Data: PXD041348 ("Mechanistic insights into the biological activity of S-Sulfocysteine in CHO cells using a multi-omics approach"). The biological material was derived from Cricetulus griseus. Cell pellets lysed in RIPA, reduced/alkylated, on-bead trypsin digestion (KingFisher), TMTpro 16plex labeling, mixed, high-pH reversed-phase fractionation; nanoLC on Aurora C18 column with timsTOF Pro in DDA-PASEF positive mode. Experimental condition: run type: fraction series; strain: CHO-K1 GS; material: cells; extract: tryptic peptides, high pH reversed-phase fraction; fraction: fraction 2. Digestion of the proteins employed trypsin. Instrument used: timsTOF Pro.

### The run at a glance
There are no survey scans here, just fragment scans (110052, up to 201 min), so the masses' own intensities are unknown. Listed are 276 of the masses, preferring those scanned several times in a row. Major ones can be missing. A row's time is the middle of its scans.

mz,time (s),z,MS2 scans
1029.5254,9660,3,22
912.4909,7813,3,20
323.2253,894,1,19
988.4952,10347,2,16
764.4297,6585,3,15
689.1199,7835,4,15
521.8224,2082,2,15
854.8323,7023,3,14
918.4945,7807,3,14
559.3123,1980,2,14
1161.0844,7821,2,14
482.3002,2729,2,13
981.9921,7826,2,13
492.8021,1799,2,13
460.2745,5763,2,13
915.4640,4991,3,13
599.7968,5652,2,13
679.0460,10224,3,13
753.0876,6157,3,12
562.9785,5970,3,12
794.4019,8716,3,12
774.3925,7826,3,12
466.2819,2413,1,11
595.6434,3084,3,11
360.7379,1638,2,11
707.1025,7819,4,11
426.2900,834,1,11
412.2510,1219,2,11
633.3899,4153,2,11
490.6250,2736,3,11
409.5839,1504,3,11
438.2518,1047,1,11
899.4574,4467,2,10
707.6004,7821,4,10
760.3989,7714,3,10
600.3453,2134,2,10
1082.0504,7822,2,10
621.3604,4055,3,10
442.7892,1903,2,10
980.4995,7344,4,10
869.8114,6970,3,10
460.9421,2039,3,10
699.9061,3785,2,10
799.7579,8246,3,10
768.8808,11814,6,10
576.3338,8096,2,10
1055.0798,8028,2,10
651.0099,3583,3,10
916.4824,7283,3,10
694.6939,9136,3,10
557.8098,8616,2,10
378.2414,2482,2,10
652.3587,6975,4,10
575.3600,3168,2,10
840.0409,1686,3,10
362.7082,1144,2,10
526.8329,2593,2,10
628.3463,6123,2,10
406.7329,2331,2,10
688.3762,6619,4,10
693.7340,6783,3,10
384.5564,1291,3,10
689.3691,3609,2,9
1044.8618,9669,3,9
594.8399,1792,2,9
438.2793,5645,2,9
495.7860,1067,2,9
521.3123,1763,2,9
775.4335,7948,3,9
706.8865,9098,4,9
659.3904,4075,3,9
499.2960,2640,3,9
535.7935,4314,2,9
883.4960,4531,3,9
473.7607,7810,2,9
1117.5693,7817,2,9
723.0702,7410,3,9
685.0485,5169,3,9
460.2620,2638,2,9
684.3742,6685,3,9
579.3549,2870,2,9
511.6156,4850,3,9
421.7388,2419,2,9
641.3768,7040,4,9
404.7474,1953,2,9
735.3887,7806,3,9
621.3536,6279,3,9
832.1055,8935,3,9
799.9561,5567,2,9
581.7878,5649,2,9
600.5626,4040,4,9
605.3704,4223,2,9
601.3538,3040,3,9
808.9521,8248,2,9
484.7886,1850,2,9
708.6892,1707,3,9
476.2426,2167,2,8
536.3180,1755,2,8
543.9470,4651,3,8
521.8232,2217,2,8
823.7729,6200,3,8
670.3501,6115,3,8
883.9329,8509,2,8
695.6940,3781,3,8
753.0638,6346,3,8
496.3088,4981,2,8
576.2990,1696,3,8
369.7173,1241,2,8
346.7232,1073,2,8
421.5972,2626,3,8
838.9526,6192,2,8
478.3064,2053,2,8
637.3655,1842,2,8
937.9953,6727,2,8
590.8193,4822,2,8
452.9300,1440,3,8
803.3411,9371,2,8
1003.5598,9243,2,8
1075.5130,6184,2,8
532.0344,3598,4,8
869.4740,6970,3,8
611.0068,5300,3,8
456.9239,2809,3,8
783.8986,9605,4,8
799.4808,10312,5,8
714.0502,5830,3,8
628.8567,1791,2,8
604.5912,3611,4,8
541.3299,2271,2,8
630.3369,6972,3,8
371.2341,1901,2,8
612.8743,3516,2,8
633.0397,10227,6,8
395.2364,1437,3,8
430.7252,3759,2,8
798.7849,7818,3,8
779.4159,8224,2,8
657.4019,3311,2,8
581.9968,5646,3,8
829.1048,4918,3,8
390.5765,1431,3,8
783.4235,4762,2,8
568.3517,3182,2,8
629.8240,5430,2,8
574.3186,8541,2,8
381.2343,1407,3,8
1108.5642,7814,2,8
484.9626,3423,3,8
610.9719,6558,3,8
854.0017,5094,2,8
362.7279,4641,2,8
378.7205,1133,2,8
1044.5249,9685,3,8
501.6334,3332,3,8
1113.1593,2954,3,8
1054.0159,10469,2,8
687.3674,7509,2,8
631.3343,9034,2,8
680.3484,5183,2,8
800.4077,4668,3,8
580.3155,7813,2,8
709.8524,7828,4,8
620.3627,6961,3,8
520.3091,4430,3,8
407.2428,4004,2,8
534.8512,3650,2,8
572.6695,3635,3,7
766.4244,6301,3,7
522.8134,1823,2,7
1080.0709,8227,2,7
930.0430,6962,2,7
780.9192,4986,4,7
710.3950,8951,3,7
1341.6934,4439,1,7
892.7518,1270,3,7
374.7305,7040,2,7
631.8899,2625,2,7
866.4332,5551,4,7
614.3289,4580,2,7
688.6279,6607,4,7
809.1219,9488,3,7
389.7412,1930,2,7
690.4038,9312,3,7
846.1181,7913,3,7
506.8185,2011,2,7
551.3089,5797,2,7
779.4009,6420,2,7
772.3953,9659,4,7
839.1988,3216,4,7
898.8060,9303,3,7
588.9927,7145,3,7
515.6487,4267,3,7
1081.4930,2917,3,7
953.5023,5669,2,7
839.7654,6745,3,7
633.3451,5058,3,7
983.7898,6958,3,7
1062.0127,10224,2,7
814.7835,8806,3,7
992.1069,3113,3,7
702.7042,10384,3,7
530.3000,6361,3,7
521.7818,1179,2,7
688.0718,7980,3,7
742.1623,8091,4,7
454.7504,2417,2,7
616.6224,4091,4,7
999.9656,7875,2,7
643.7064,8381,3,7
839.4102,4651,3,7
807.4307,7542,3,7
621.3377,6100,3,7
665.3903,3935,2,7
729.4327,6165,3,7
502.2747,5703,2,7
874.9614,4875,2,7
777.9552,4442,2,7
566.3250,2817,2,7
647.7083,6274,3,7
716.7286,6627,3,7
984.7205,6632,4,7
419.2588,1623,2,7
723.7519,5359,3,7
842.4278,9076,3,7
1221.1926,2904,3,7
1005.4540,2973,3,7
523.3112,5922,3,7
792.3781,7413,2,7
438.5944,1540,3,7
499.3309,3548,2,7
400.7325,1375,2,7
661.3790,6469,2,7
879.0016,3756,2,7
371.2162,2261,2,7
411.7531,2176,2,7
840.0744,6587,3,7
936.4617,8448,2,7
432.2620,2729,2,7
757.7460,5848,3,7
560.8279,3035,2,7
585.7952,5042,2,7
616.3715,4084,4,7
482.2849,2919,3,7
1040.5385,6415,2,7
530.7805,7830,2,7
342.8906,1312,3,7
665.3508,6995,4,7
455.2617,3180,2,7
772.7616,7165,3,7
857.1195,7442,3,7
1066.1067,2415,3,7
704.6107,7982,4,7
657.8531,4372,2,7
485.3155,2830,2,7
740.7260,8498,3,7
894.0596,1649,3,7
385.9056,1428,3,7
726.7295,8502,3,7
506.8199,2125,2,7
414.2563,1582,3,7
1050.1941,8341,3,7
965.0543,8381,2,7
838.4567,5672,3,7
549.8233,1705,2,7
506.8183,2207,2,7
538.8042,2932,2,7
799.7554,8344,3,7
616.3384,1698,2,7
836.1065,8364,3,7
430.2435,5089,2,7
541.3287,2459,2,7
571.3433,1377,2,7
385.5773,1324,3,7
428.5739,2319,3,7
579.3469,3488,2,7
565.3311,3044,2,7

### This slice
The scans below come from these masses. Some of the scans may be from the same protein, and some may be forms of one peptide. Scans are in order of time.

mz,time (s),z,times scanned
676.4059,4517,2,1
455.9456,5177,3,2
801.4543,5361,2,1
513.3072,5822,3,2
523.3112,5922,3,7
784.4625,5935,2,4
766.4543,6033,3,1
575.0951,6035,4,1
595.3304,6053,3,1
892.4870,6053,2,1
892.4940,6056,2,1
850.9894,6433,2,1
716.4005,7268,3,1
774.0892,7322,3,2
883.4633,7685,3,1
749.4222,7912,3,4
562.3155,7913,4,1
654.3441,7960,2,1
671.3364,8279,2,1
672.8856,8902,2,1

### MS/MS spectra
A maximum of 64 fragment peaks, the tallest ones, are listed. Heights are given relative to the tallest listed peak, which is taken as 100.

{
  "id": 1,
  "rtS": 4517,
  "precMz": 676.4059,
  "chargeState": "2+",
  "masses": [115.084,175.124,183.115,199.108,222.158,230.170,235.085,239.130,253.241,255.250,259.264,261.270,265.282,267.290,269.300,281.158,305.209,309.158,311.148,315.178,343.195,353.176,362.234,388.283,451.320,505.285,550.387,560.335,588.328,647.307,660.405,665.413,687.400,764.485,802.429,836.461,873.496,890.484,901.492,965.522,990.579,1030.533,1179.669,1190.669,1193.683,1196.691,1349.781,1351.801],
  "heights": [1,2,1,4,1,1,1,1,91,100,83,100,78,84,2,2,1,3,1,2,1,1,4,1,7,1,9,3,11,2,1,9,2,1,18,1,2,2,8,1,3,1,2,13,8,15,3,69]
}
Suggested sequence: (+304.21)-GPEVDVK(+304.21)
How sure: 0.90
Protein: Neuroblast differentiation-associated protein AHNAK isoform X20 (Ahnak, A0A9J7GVT0)
Peak identities: y1 451.320, y2 550.387, y3 665.413, y4 764.485, y6 990.579, b1 362.234, b3 588.328, b4 687.400, b5 802.429, b6 901.492, a3 560.335, a6 873.496, p 1351.801

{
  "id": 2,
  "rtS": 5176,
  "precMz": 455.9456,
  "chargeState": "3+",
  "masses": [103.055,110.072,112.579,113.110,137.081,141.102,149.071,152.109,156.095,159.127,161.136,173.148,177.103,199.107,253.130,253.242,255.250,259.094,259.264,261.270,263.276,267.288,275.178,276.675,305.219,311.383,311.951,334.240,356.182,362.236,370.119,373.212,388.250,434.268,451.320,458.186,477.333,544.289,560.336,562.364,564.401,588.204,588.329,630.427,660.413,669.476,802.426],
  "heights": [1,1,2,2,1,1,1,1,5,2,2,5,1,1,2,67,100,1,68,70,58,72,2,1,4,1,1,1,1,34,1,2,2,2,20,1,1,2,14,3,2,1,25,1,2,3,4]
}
Suggested sequence: (+304.21)-GPEVDIK(+304.21)
How sure: 0.45
Alternative assignments: (+304.21)-GPEVDLK(+304.21) (confidence 0.45)
I/L variants: identical fragment masses.
Protein: Neuroblast differentiation-associated protein AHNAK isoform X20 (Ahnak, A0A9J7GVT0)
Peak identities for the first candidate: y1 451.320, y2 564.401, b1 362.236, b3 588.329, b5 802.426, a1 334.240, a3 560.336

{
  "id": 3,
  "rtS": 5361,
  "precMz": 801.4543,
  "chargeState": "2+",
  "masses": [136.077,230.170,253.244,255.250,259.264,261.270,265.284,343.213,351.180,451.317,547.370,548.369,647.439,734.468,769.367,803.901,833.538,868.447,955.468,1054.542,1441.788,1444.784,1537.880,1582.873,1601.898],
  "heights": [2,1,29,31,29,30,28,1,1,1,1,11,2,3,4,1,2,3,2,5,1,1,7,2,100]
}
Suggested sequence: (+304.21)-GEYDVSVPK(+304.21)
How sure: 0.90
Protein: Neuroblast differentiation-associated protein AHNAK isoform X20 (Ahnak, A0A9J7GVT0)
Peak identities: y1 451.317, y2 548.369, y3 647.439, y4 734.468, y5 833.538, b4 769.367, b5 868.447, b6 955.468, b7 1054.542, p 1601.898, imm Y 136.077

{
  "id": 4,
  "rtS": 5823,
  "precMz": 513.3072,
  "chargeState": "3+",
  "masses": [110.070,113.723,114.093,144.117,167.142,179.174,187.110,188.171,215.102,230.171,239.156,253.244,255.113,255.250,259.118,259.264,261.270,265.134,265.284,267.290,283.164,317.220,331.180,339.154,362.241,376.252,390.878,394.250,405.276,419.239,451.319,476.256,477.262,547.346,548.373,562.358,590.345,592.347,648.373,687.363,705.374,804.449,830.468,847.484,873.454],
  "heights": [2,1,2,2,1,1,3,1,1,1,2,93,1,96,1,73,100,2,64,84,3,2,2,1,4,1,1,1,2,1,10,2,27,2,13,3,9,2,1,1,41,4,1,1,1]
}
Suggested sequence: (+304.21)-GDIDVSVPK(+304.21)
How sure: 0.99
Protein: Neuroblast differentiation-associated protein AHNAK isoform X20 (Ahnak, A0A9J7GVT0)
Peak identities: y1 451.319, y2 548.373, b1 362.241, b2 477.262, b3 590.345, b4 705.374, b5 804.449, b4-H2O 687.363, b6-H2O 873.454, a3 562.358

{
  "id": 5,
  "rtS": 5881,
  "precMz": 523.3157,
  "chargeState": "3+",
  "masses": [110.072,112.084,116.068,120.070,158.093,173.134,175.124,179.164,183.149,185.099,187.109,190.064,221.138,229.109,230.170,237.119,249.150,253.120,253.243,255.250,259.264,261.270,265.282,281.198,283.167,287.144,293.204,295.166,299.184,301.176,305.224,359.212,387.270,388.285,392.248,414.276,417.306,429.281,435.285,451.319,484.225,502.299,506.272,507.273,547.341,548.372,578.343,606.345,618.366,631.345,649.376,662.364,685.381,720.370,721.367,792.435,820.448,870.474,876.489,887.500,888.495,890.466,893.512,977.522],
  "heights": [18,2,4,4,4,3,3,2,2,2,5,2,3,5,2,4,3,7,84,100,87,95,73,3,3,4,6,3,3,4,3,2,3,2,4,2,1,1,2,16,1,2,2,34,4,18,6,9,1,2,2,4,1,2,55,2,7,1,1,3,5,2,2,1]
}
Suggested sequence: (+304.21)-SDVDVSLPK(+304.21)
How sure: 0.90
Protein: Neuroblast differentiation-associated protein AHNAK isoform X20 (Ahnak, A0A9J7GVT0)
Peak identities: y1 451.319, y2 548.372, b1 392.248, b2 507.273, b3 606.345, b4 721.367, a3 578.343

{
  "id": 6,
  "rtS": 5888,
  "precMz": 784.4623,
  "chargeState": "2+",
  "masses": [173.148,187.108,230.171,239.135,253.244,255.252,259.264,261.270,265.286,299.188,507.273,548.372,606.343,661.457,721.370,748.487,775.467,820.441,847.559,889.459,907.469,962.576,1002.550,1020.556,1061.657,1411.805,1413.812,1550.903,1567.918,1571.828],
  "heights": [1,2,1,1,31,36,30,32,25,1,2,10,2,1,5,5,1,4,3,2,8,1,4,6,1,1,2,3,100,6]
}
Same neutral mass as scan 5, at another charge and at about the same time. Recurring here: that scan's b2, b3, b4 and y2.
Suggested sequence: (+304.21)-SDVDVSLPK(+304.21)
How sure: 0.99
Protein: Neuroblast differentiation-associated protein AHNAK isoform X20 (Ahnak, A0A9J7GVT0)
Peak identities: y2 548.372, y3 661.457, y4 748.487, y5 847.559, y6 962.576, y7 1061.657, b2 507.273, b3 606.343, b4 721.370, b5 820.441, b6 907.469, b7 1020.556, b6-H2O 889.459, b7-H2O 1002.550, p-H2O++ 775.467, p 1567.918

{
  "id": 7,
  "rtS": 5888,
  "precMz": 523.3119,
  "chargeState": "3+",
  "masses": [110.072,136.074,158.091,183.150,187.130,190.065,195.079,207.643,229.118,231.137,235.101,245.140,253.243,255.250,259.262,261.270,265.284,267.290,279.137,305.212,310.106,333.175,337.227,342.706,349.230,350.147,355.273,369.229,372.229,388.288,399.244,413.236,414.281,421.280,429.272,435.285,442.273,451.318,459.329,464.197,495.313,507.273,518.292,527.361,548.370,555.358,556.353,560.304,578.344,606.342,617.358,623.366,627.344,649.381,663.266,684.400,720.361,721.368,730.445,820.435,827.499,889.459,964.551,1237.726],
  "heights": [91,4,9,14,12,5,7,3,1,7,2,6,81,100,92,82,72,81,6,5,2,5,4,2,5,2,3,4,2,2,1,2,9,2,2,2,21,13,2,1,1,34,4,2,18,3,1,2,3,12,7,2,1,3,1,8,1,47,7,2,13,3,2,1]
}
Same neutral mass as scan 6, in a different charge state and at about the same time. The peaks in common include that scan's b2, b3, b4, b5 and y2.
Suggested sequence: (+304.21)-SDVDVSLPK(+304.21)
How sure: 0.90
Protein: Neuroblast differentiation-associated protein AHNAK isoform X20 (Ahnak, A0A9J7GVT0)
Peak identities: y1 451.318, y2 548.370, b2 507.273, b3 606.342, b4 721.368, b5 820.435, b6-H2O 889.459, a3 578.344, tag ion 305.212
Likely co-fragmented peptide: (+304.21)-HLEINPDHPIVETLR (4+, m/z 522.55): y4 518.292, b2 555.358, y5 617.358, b3 684.400, y6 730.445, y7 827.499, y8 964.551

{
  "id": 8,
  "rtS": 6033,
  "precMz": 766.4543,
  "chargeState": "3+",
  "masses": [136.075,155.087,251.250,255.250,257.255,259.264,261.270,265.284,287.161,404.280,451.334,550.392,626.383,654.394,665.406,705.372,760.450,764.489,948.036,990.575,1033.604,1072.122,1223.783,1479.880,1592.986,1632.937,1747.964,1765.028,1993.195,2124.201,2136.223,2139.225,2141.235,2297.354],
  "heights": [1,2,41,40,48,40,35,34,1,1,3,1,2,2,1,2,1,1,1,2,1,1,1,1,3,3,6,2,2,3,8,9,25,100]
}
Compared with scan 1, the neutral mass is about 945.54 Da heavier. Recurring here: that scan's y2, y3, y4 and y6. Moved by the same mass: that scan's b4 to 1632.937 (b10 here), b5 to 1747.964 (b11 here).
Suggested sequence: (+304.21)-VEGDLK(+304.21)GPEVDVK(+304.21)
How sure: 0.90
Protein: Neuroblast differentiation-associated protein AHNAK isoform X20 (Ahnak, A0A9J7GVT0)
Peak identities: y2 550.392, y3 665.406, y4 764.489, y6 990.575, y8 1479.880, y9 1592.986, y11 1765.028, b1 404.280, b4 705.372, b7++ 654.394, b10 1632.937, b11 1747.964, p-H2O+++ 760.450, p 2297.354

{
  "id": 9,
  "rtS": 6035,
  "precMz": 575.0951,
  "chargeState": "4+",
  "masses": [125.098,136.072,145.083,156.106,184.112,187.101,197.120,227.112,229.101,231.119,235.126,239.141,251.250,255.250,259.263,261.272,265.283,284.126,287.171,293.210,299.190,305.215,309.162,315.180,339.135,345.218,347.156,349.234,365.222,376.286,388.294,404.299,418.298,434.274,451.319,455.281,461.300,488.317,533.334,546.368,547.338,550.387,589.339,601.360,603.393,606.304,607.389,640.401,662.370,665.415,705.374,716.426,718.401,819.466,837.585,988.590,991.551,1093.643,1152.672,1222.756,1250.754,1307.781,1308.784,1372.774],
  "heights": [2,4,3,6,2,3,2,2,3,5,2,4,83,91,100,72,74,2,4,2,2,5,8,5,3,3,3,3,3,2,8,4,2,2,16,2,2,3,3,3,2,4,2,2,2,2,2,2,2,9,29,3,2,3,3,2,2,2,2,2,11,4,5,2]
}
Same neutral mass as scan 8, at another charge and at about the same time. The peaks in common include scan 8's b4, y2 and y3.
Suggested sequence: (+304.21)-VEGDLK(+304.21)GPEVDVK(+304.21)
How sure: 0.90
Protein: Neuroblast differentiation-associated protein AHNAK isoform X20 (Ahnak, A0A9J7GVT0)
Peak identities: y1 451.319, y2 550.387, y3 665.415, b4 705.374, b6 1250.754, b7 1307.781, a1 376.286, tag ion 305.215, b7 isotope 1308.784

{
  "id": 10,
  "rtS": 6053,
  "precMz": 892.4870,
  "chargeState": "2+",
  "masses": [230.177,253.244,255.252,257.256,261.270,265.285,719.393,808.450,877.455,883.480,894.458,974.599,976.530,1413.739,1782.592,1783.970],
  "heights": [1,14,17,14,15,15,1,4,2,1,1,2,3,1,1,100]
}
Suggested sequence: (+304.21)-GEIDASVPEMK(+304.21)
How sure: 0.90
Protein: Neuroblast differentiation-associated protein AHNAK isoform X20 (Ahnak, A0A9J7GVT0)
Peak identities: y4 808.450, b4 719.393, b6 877.455, b7 976.530, p-H2O++ 883.480, p 1783.970

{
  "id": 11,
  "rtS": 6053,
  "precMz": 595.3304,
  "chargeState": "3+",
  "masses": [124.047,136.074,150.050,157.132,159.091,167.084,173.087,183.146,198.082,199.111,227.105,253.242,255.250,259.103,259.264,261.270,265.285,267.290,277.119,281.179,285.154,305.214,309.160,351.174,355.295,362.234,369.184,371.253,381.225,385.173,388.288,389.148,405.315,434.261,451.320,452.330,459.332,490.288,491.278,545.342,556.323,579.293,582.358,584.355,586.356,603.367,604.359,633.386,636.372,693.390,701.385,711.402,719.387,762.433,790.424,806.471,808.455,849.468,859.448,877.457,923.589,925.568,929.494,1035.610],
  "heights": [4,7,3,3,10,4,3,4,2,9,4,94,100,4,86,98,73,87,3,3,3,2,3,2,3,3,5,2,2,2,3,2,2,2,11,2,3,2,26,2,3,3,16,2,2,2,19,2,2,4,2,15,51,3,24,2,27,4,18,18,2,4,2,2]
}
The same neutral mass as scan 10, at another charge and at about the same time. The peaks in common include that scan's b4, b6 and y4.
Suggested sequence: (+304.21)-GEIDASVPEMK(+304.21)
How sure: 0.99
Protein: Neuroblast differentiation-associated protein AHNAK isoform X20 (Ahnak, A0A9J7GVT0)
Peak identities: y1 451.320, y2 582.358, y3 711.402, y4 808.455, b1 362.234, b2 491.278, b3 604.359, b4 719.387, b5 790.424, b6 877.457, y3-H2O 693.390, b3-H2O 586.356, b4-H2O 701.385, b6-H2O 859.448, a5 762.433, tag ion 305.214

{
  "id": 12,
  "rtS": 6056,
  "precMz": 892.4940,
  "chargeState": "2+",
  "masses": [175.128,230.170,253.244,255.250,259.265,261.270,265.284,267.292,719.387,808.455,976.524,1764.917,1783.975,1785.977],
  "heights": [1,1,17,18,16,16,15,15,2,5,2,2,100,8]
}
The same precursor as scan 10 and at about the same time. Shared peaks include that scan's b4, b7 and y4.
Suggested sequence: (+304.21)-GEIDASVPEMK(+304.21)
How sure: 0.60
Protein: Neuroblast differentiation-associated protein AHNAK isoform X20 (Ahnak, A0A9J7GVT0), if the peptide is right
Peak identities: y4 808.455, b4 719.387, b7 976.524, p 1783.975

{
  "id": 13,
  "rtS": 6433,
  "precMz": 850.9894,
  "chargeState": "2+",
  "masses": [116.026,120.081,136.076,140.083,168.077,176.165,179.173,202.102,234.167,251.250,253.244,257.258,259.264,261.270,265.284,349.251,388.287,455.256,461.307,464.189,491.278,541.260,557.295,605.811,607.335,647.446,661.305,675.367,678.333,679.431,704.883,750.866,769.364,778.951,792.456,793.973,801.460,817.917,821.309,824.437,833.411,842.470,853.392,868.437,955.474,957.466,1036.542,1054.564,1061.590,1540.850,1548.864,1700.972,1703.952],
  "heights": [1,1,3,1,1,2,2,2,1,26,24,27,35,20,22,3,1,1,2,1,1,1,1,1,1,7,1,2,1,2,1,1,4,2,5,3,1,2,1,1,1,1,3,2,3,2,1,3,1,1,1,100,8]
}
Against scan 3, the neutral mass is about 99.07 Da heavier. The peaks in common include that scan's b4, b5 and b6. Shifted by that mass: scan 3's y2 to 647.446 (y3 here).
Suggested sequence: (+304.21)-GEYDVSVPK(+304.21)V
How sure: 0.85
Protein: Neuroblast differentiation-associated protein AHNAK isoform X20 (Ahnak, A0A9J7GVT0)
Peak identities: y3 647.446, b2 491.278, b4 769.364, b5 868.437, b6 955.474, b9++ 792.456, b7-H2O 1036.542, p-NH3++ 842.470, p 1700.972, imm Y 136.076

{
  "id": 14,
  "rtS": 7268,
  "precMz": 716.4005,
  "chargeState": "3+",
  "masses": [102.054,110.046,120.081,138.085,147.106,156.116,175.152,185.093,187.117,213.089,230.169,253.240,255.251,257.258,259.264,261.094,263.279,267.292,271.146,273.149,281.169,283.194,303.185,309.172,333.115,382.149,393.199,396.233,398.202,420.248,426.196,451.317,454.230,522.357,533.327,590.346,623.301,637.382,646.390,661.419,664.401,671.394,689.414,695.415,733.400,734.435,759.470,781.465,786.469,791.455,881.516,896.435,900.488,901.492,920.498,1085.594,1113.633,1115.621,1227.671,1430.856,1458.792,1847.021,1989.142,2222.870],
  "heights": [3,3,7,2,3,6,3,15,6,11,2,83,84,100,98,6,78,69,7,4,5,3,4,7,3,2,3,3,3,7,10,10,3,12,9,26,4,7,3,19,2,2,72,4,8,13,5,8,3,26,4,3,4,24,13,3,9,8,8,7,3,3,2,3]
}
Suggested sequence: (+304.21)-DIGVPDVNIEGPDAK(+304.21)
How sure: 0.99
Protein: Neuroblast differentiation-associated protein AHNAK isoform X20 (Ahnak, A0A9J7GVT0)
Peak identities: y1 451.317, y2 522.357, y3 637.382, y4 734.435, y5 791.455, y5++ 396.233, y6 920.498, y11 1458.792, b2 533.327, b3 590.346, b4 689.414, b5 786.469, b6 901.492, b9 1227.671, b4-H2O 671.394, a4 661.419, PDVN internal 426.196, imm E 102.054

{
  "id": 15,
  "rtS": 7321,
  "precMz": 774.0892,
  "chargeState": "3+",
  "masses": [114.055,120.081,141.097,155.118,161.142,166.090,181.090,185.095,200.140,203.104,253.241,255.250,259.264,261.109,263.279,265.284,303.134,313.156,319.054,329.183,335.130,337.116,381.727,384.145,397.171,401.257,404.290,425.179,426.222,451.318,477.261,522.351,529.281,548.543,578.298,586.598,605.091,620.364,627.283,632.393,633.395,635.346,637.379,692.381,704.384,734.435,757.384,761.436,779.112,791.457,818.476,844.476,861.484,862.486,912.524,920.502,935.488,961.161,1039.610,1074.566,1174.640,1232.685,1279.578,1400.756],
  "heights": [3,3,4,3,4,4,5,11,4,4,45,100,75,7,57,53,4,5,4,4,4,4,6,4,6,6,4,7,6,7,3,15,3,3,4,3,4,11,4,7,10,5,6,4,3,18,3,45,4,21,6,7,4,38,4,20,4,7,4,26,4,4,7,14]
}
Suggested sequence: (+304.21)-VDIETPDVNIEGPDAK(+304.21)
How sure: 0.99
Protein: Neuroblast differentiation-associated protein AHNAK isoform X20 (Ahnak, A0A9J7GVT0)
Peak identities: y1 451.318, y2 522.351, y3 637.379, y4 734.435, y5 791.457, y6 920.502, b1 404.290, b3 632.393, b4 761.436, b5 862.486, b7 1074.566, b10 1400.756, y3-NH3 620.364, b5-H2O 844.476

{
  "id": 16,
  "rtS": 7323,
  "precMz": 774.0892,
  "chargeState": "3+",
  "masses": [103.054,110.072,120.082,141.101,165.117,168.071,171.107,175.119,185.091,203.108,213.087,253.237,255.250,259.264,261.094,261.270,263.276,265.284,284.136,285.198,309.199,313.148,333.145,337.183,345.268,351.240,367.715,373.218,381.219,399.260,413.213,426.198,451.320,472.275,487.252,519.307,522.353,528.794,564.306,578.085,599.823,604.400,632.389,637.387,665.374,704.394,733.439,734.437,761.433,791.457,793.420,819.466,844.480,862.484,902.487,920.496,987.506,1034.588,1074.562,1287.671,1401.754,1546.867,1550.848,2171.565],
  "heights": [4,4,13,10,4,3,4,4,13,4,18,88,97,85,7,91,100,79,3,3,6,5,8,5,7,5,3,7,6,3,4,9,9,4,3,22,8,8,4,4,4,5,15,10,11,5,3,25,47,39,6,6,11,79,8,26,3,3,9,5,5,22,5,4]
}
The same precursor as scan 15 and at about the same time. Shared peaks include scan 15's b5, b7, y1, y2, y3, y4, y5 and y6.
Suggested sequence: (+304.21)-VDIETPDVNIEGPDAK(+304.21)
How sure: 0.99
Protein: Neuroblast differentiation-associated protein AHNAK isoform X20 (Ahnak, A0A9J7GVT0)
Peak identities: y1 451.320, y2 522.353, y3 637.387, y4 734.437, y4++ 367.715, y5 791.457, y6 920.496, b2 519.307, b3 632.389, b4 761.433, b5 862.484, b7 1074.562, b9 1287.671, y6-H2O 902.487, b5-H2O 844.480, a3 604.400, a4 733.439, PDVN internal 426.198

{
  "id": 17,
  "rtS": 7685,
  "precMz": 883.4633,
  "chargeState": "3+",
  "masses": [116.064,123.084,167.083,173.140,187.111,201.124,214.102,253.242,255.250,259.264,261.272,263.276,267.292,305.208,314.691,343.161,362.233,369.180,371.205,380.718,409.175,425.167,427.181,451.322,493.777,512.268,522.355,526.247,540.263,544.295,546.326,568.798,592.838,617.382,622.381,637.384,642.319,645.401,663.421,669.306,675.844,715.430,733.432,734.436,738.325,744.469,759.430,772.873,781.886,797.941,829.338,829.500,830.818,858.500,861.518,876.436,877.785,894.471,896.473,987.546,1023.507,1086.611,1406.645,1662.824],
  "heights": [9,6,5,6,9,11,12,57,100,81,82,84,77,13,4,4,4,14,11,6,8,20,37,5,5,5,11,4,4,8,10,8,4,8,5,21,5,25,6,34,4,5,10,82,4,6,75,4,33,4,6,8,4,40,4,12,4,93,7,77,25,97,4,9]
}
Suggested sequence: (+304.21)-GPSVNVEVPDVDLEC(+57.02)PDAK(+304.21)
How sure: 0.99
Protein: Neuroblast differentiation-associated protein AHNAK isoform X20 (Ahnak, A0A9J7GVT0)
Peak identities: y1 451.322, y2 522.355, y3 637.384, y4 734.436, y5 894.471, y6 1023.507, y6++ 512.268, y7++ 568.798, y9++ 675.844, y11++ 781.886, b1 362.233, b3 546.326, b4 645.401, b5 759.430, b6 858.500, b7 987.546, b8 1086.611, y11-H2O++ 772.873, p-NH3+++ 877.785, NVE internal 343.161, PDVD internal 427.181, PDVDL internal 540.263, PDVDLE internal 669.306

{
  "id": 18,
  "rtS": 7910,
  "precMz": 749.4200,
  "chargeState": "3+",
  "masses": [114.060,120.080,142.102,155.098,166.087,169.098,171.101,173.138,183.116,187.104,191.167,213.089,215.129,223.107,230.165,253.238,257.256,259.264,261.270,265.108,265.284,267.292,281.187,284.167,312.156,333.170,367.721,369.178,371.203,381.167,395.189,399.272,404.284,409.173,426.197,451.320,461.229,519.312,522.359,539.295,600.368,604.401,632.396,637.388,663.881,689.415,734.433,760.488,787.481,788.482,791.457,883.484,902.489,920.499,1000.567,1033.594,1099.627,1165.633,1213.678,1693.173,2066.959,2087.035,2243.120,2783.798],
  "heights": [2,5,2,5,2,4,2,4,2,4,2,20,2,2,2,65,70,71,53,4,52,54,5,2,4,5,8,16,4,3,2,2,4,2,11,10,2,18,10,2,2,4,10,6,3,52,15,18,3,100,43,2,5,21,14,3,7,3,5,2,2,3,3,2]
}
Against scan 14, the neutral mass is about 99.06 Da heavier. Recurring here: that scan's y1, y2, y3, y4, y5 and y6. Moved by the same mass: that scan's b2 to 632.396 (b3 here), b3 to 689.415 (b4 here), b4 to 788.482 (b5 here), b6 to 1000.567 (b7 here).
Suggested sequence: (+304.21)-VDIGVPDVNIEGPDAK(+304.21)
How sure: 0.99
Protein: Neuroblast differentiation-associated protein AHNAK isoform X20 (Ahnak, A0A9J7GVT0)
Peak identities: y1 451.320, y2 522.359, y3 637.388, y4 734.433, y4++ 367.721, y5 791.457, y6 920.499, y7 1033.594, b1 404.284, b2 519.312, b3 632.396, b4 689.415, b5 788.482, b7 1000.567, b8 1099.627, b9 1213.678, y6-H2O 902.489, a3 604.401, a5 760.488, VPD internal 312.156, GVPD internal 369.178, PDVN internal 426.197

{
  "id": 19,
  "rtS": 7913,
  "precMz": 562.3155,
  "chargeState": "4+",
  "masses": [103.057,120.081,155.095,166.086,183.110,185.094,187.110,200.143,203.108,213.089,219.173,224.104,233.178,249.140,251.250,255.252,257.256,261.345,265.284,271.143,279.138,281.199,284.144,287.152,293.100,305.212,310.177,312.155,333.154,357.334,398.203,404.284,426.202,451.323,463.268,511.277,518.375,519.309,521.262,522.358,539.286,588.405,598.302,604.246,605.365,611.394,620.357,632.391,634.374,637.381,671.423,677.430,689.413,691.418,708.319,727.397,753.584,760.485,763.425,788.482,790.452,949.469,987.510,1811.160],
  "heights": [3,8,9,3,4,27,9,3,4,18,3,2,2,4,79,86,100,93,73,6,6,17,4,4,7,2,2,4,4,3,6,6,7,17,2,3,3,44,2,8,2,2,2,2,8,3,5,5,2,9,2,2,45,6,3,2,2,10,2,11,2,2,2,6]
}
The same neutral mass as scan 18, at another charge and at about the same time. The peaks in common include scan 18's b1, b2, b3, b4, b5, y1, y2 and y3.
Suggested sequence: (+304.21)-VDIGVPDVNIEGPDAK(+304.21)
How sure: 0.99
Protein: Neuroblast differentiation-associated protein AHNAK isoform X20 (Ahnak, A0A9J7GVT0)
Peak identities: y1 451.323, y2 522.358, y3 637.381, b1 404.284, b2 519.309, b3 632.391, b4 689.413, b5 788.482, y3-NH3 620.357, a5 760.485, tag ion 305.212

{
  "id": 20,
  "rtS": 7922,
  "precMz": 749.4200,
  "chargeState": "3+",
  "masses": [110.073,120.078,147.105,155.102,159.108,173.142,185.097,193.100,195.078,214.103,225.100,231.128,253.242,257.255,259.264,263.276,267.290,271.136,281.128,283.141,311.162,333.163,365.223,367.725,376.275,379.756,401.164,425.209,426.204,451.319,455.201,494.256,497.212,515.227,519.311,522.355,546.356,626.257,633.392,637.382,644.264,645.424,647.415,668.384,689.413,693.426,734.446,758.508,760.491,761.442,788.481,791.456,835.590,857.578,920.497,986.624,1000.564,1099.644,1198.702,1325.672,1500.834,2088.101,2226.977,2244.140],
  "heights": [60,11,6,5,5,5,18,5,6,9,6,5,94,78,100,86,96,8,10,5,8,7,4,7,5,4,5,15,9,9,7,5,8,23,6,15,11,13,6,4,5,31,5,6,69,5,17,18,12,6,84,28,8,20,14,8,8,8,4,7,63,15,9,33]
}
The same precursor as scan 18 and at about the same time. Recurring here: scan 18's b5, b7, y1, y2, y3, y4++, y5 and y6.
Suggested sequence: (+304.21)-VDIGVPDVNIEGPDAK(+304.21)
How sure: 0.99
Protein: Neuroblast differentiation-associated protein AHNAK isoform X20 (Ahnak, A0A9J7GVT0)
Peak identities: y1 451.319, y2 522.355, y3 637.382, y4++ 367.725, y5 791.456, y6 920.497, b2 519.311, b4 689.413, b5 788.481, b7 1000.564, a5 760.491

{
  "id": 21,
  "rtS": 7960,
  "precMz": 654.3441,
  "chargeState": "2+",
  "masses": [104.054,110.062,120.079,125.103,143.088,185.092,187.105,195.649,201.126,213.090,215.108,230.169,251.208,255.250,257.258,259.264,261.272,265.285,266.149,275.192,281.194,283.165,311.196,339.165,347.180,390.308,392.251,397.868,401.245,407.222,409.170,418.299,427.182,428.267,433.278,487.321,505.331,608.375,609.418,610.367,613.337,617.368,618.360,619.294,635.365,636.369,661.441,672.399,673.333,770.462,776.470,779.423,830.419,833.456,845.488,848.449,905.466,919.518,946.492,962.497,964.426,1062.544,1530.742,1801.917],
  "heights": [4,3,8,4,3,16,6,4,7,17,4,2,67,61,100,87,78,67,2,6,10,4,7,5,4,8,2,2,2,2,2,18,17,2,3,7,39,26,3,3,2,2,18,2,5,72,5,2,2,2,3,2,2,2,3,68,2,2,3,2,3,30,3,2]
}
Suggested sequence: (+304.21)-ISMPDVDLN
How sure: 0.95
Protein: Neuroblast differentiation-associated protein AHNAK isoform X20 (Ahnak, A0A9J7GVT0)
Peak identities: b1 418.299, b2 505.331, b3 636.369, b5 848.449, b7 1062.544, b2-H2O 487.321, b3-H2O 618.360, a3 608.375, PDVD internal 427.182, imm M 104.054

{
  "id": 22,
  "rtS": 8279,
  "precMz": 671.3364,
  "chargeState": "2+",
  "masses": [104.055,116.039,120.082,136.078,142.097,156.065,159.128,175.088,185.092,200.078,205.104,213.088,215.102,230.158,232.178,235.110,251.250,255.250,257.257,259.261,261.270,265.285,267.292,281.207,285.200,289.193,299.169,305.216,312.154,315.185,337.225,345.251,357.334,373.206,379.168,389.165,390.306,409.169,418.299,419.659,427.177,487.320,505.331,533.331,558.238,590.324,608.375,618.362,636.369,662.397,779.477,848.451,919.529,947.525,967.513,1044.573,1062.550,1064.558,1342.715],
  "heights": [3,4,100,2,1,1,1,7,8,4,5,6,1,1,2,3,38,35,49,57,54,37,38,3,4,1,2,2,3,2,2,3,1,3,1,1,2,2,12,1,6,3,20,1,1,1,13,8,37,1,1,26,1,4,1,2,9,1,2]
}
Suggested sequence: (+304.21)-ISMPDVDFN
How sure: 0.98
Protein: Neuroblast differentiation-associated protein AHNAK isoform X20 (Ahnak, A0A9J7GVT0)
Peak identities: b1 418.299, b2 505.331, b3 636.369, b5 848.451, b6 947.525, b7 1062.550, b2-H2O 487.320, b3-H2O 618.362, a1 390.306, a3 608.375, a6 919.529, PDV internal 312.154, imm M 104.055, imm F 120.082, tag ion 305.216

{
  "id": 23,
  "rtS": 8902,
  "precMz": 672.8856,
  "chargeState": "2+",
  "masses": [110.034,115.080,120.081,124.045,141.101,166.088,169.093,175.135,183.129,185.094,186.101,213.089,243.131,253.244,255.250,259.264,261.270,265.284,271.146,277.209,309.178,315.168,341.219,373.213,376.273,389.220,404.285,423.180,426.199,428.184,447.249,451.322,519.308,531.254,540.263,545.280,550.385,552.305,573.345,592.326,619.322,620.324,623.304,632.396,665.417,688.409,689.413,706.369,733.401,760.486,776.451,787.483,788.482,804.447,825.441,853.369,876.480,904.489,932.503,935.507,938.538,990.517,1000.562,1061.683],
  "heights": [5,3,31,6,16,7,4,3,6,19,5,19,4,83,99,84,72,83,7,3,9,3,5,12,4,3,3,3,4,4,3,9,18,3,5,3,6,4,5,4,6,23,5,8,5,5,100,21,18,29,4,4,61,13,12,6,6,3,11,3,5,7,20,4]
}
Compared with scan 19, this peptide measures about 901.48 Da lighter. The peaks in common include scan 19's b1, b2, b3, b4 and b5.
Suggested sequence: (+304.21)-VDIGVPDVNI
How sure: 0.98
Protein: Neuroblast differentiation-associated protein AHNAK isoform X20 (Ahnak, A0A9J7GVT0)
Peak identities: b1 404.285, b2 519.308, b3 632.396, b4 689.413, b5 788.482, b7 1000.562, y5-NH3 540.263, a5 760.486, PDVN internal 426.199

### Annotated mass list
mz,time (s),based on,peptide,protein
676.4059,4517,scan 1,(+304.21)-GPEVDVK(+304.21),Ahnak
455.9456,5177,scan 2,(+304.21)-GPEVDIK(+304.21) (I or L uncertain),Ahnak
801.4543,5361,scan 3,(+304.21)-GEYDVSVPK(+304.21),Ahnak
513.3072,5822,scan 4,(+304.21)-GDIDVSVPK(+304.21),Ahnak
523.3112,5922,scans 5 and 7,(+304.21)-SDVDVSLPK(+304.21),Ahnak
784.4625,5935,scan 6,(+304.21)-SDVDVSLPK(+304.21),Ahnak
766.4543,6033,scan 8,(+304.21)-VEGDLK(+304.21)GPEVDVK(+304.21),Ahnak
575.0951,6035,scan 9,(+304.21)-VEGDLK(+304.21)GPEVDVK(+304.21),Ahnak
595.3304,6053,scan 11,(+304.21)-GEIDASVPEMK(+304.21),Ahnak
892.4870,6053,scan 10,(+304.21)-GEIDASVPEMK(+304.21),Ahnak
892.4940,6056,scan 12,(+304.21)-GEIDASVPEMK(+304.21) (uncertain),"Ahnak, if the peptide is right"
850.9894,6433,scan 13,(+304.21)-GEYDVSVPK(+304.21)V,Ahnak
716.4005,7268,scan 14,(+304.21)-DIGVPDVNIEGPDAK(+304.21),Ahnak
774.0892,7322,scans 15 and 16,(+304.21)-VDIETPDVNIEGPDAK(+304.21),Ahnak
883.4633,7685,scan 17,(+304.21)-GPSVNVEVPDVDLEC(+57.02)PDAK(+304.21),Ahnak
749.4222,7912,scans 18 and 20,(+304.21)-VDIGVPDVNIEGPDAK(+304.21),Ahnak
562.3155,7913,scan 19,(+304.21)-VDIGVPDVNIEGPDAK(+304.21),Ahnak
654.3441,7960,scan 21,(+304.21)-ISMPDVDLN,Ahnak
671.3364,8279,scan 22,(+304.21)-ISMPDVDFN,Ahnak
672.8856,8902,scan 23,(+304.21)-VDIGVPDVNI,Ahnak

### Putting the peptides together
- Scans 1, 2, 3, 4, 5, 6, 7, 8, 9, 10, 11, 13, 14, 15, 16, 17, 18, 19, 20, 21, 22 and 23: 15 peptides of Neuroblast differentiation-associated protein AHNAK isoform X20 (Ahnak, A0A9J7GVT0). These scans cover residues 1352-1358, 1449-1457, 1544-1559, 1593-1602, 1719-1740, 1872-1887, 1921-1931, 2010-2028, 2241-2249 and 2257-2265 of its 5551 residues. Scan 12 may belong here too.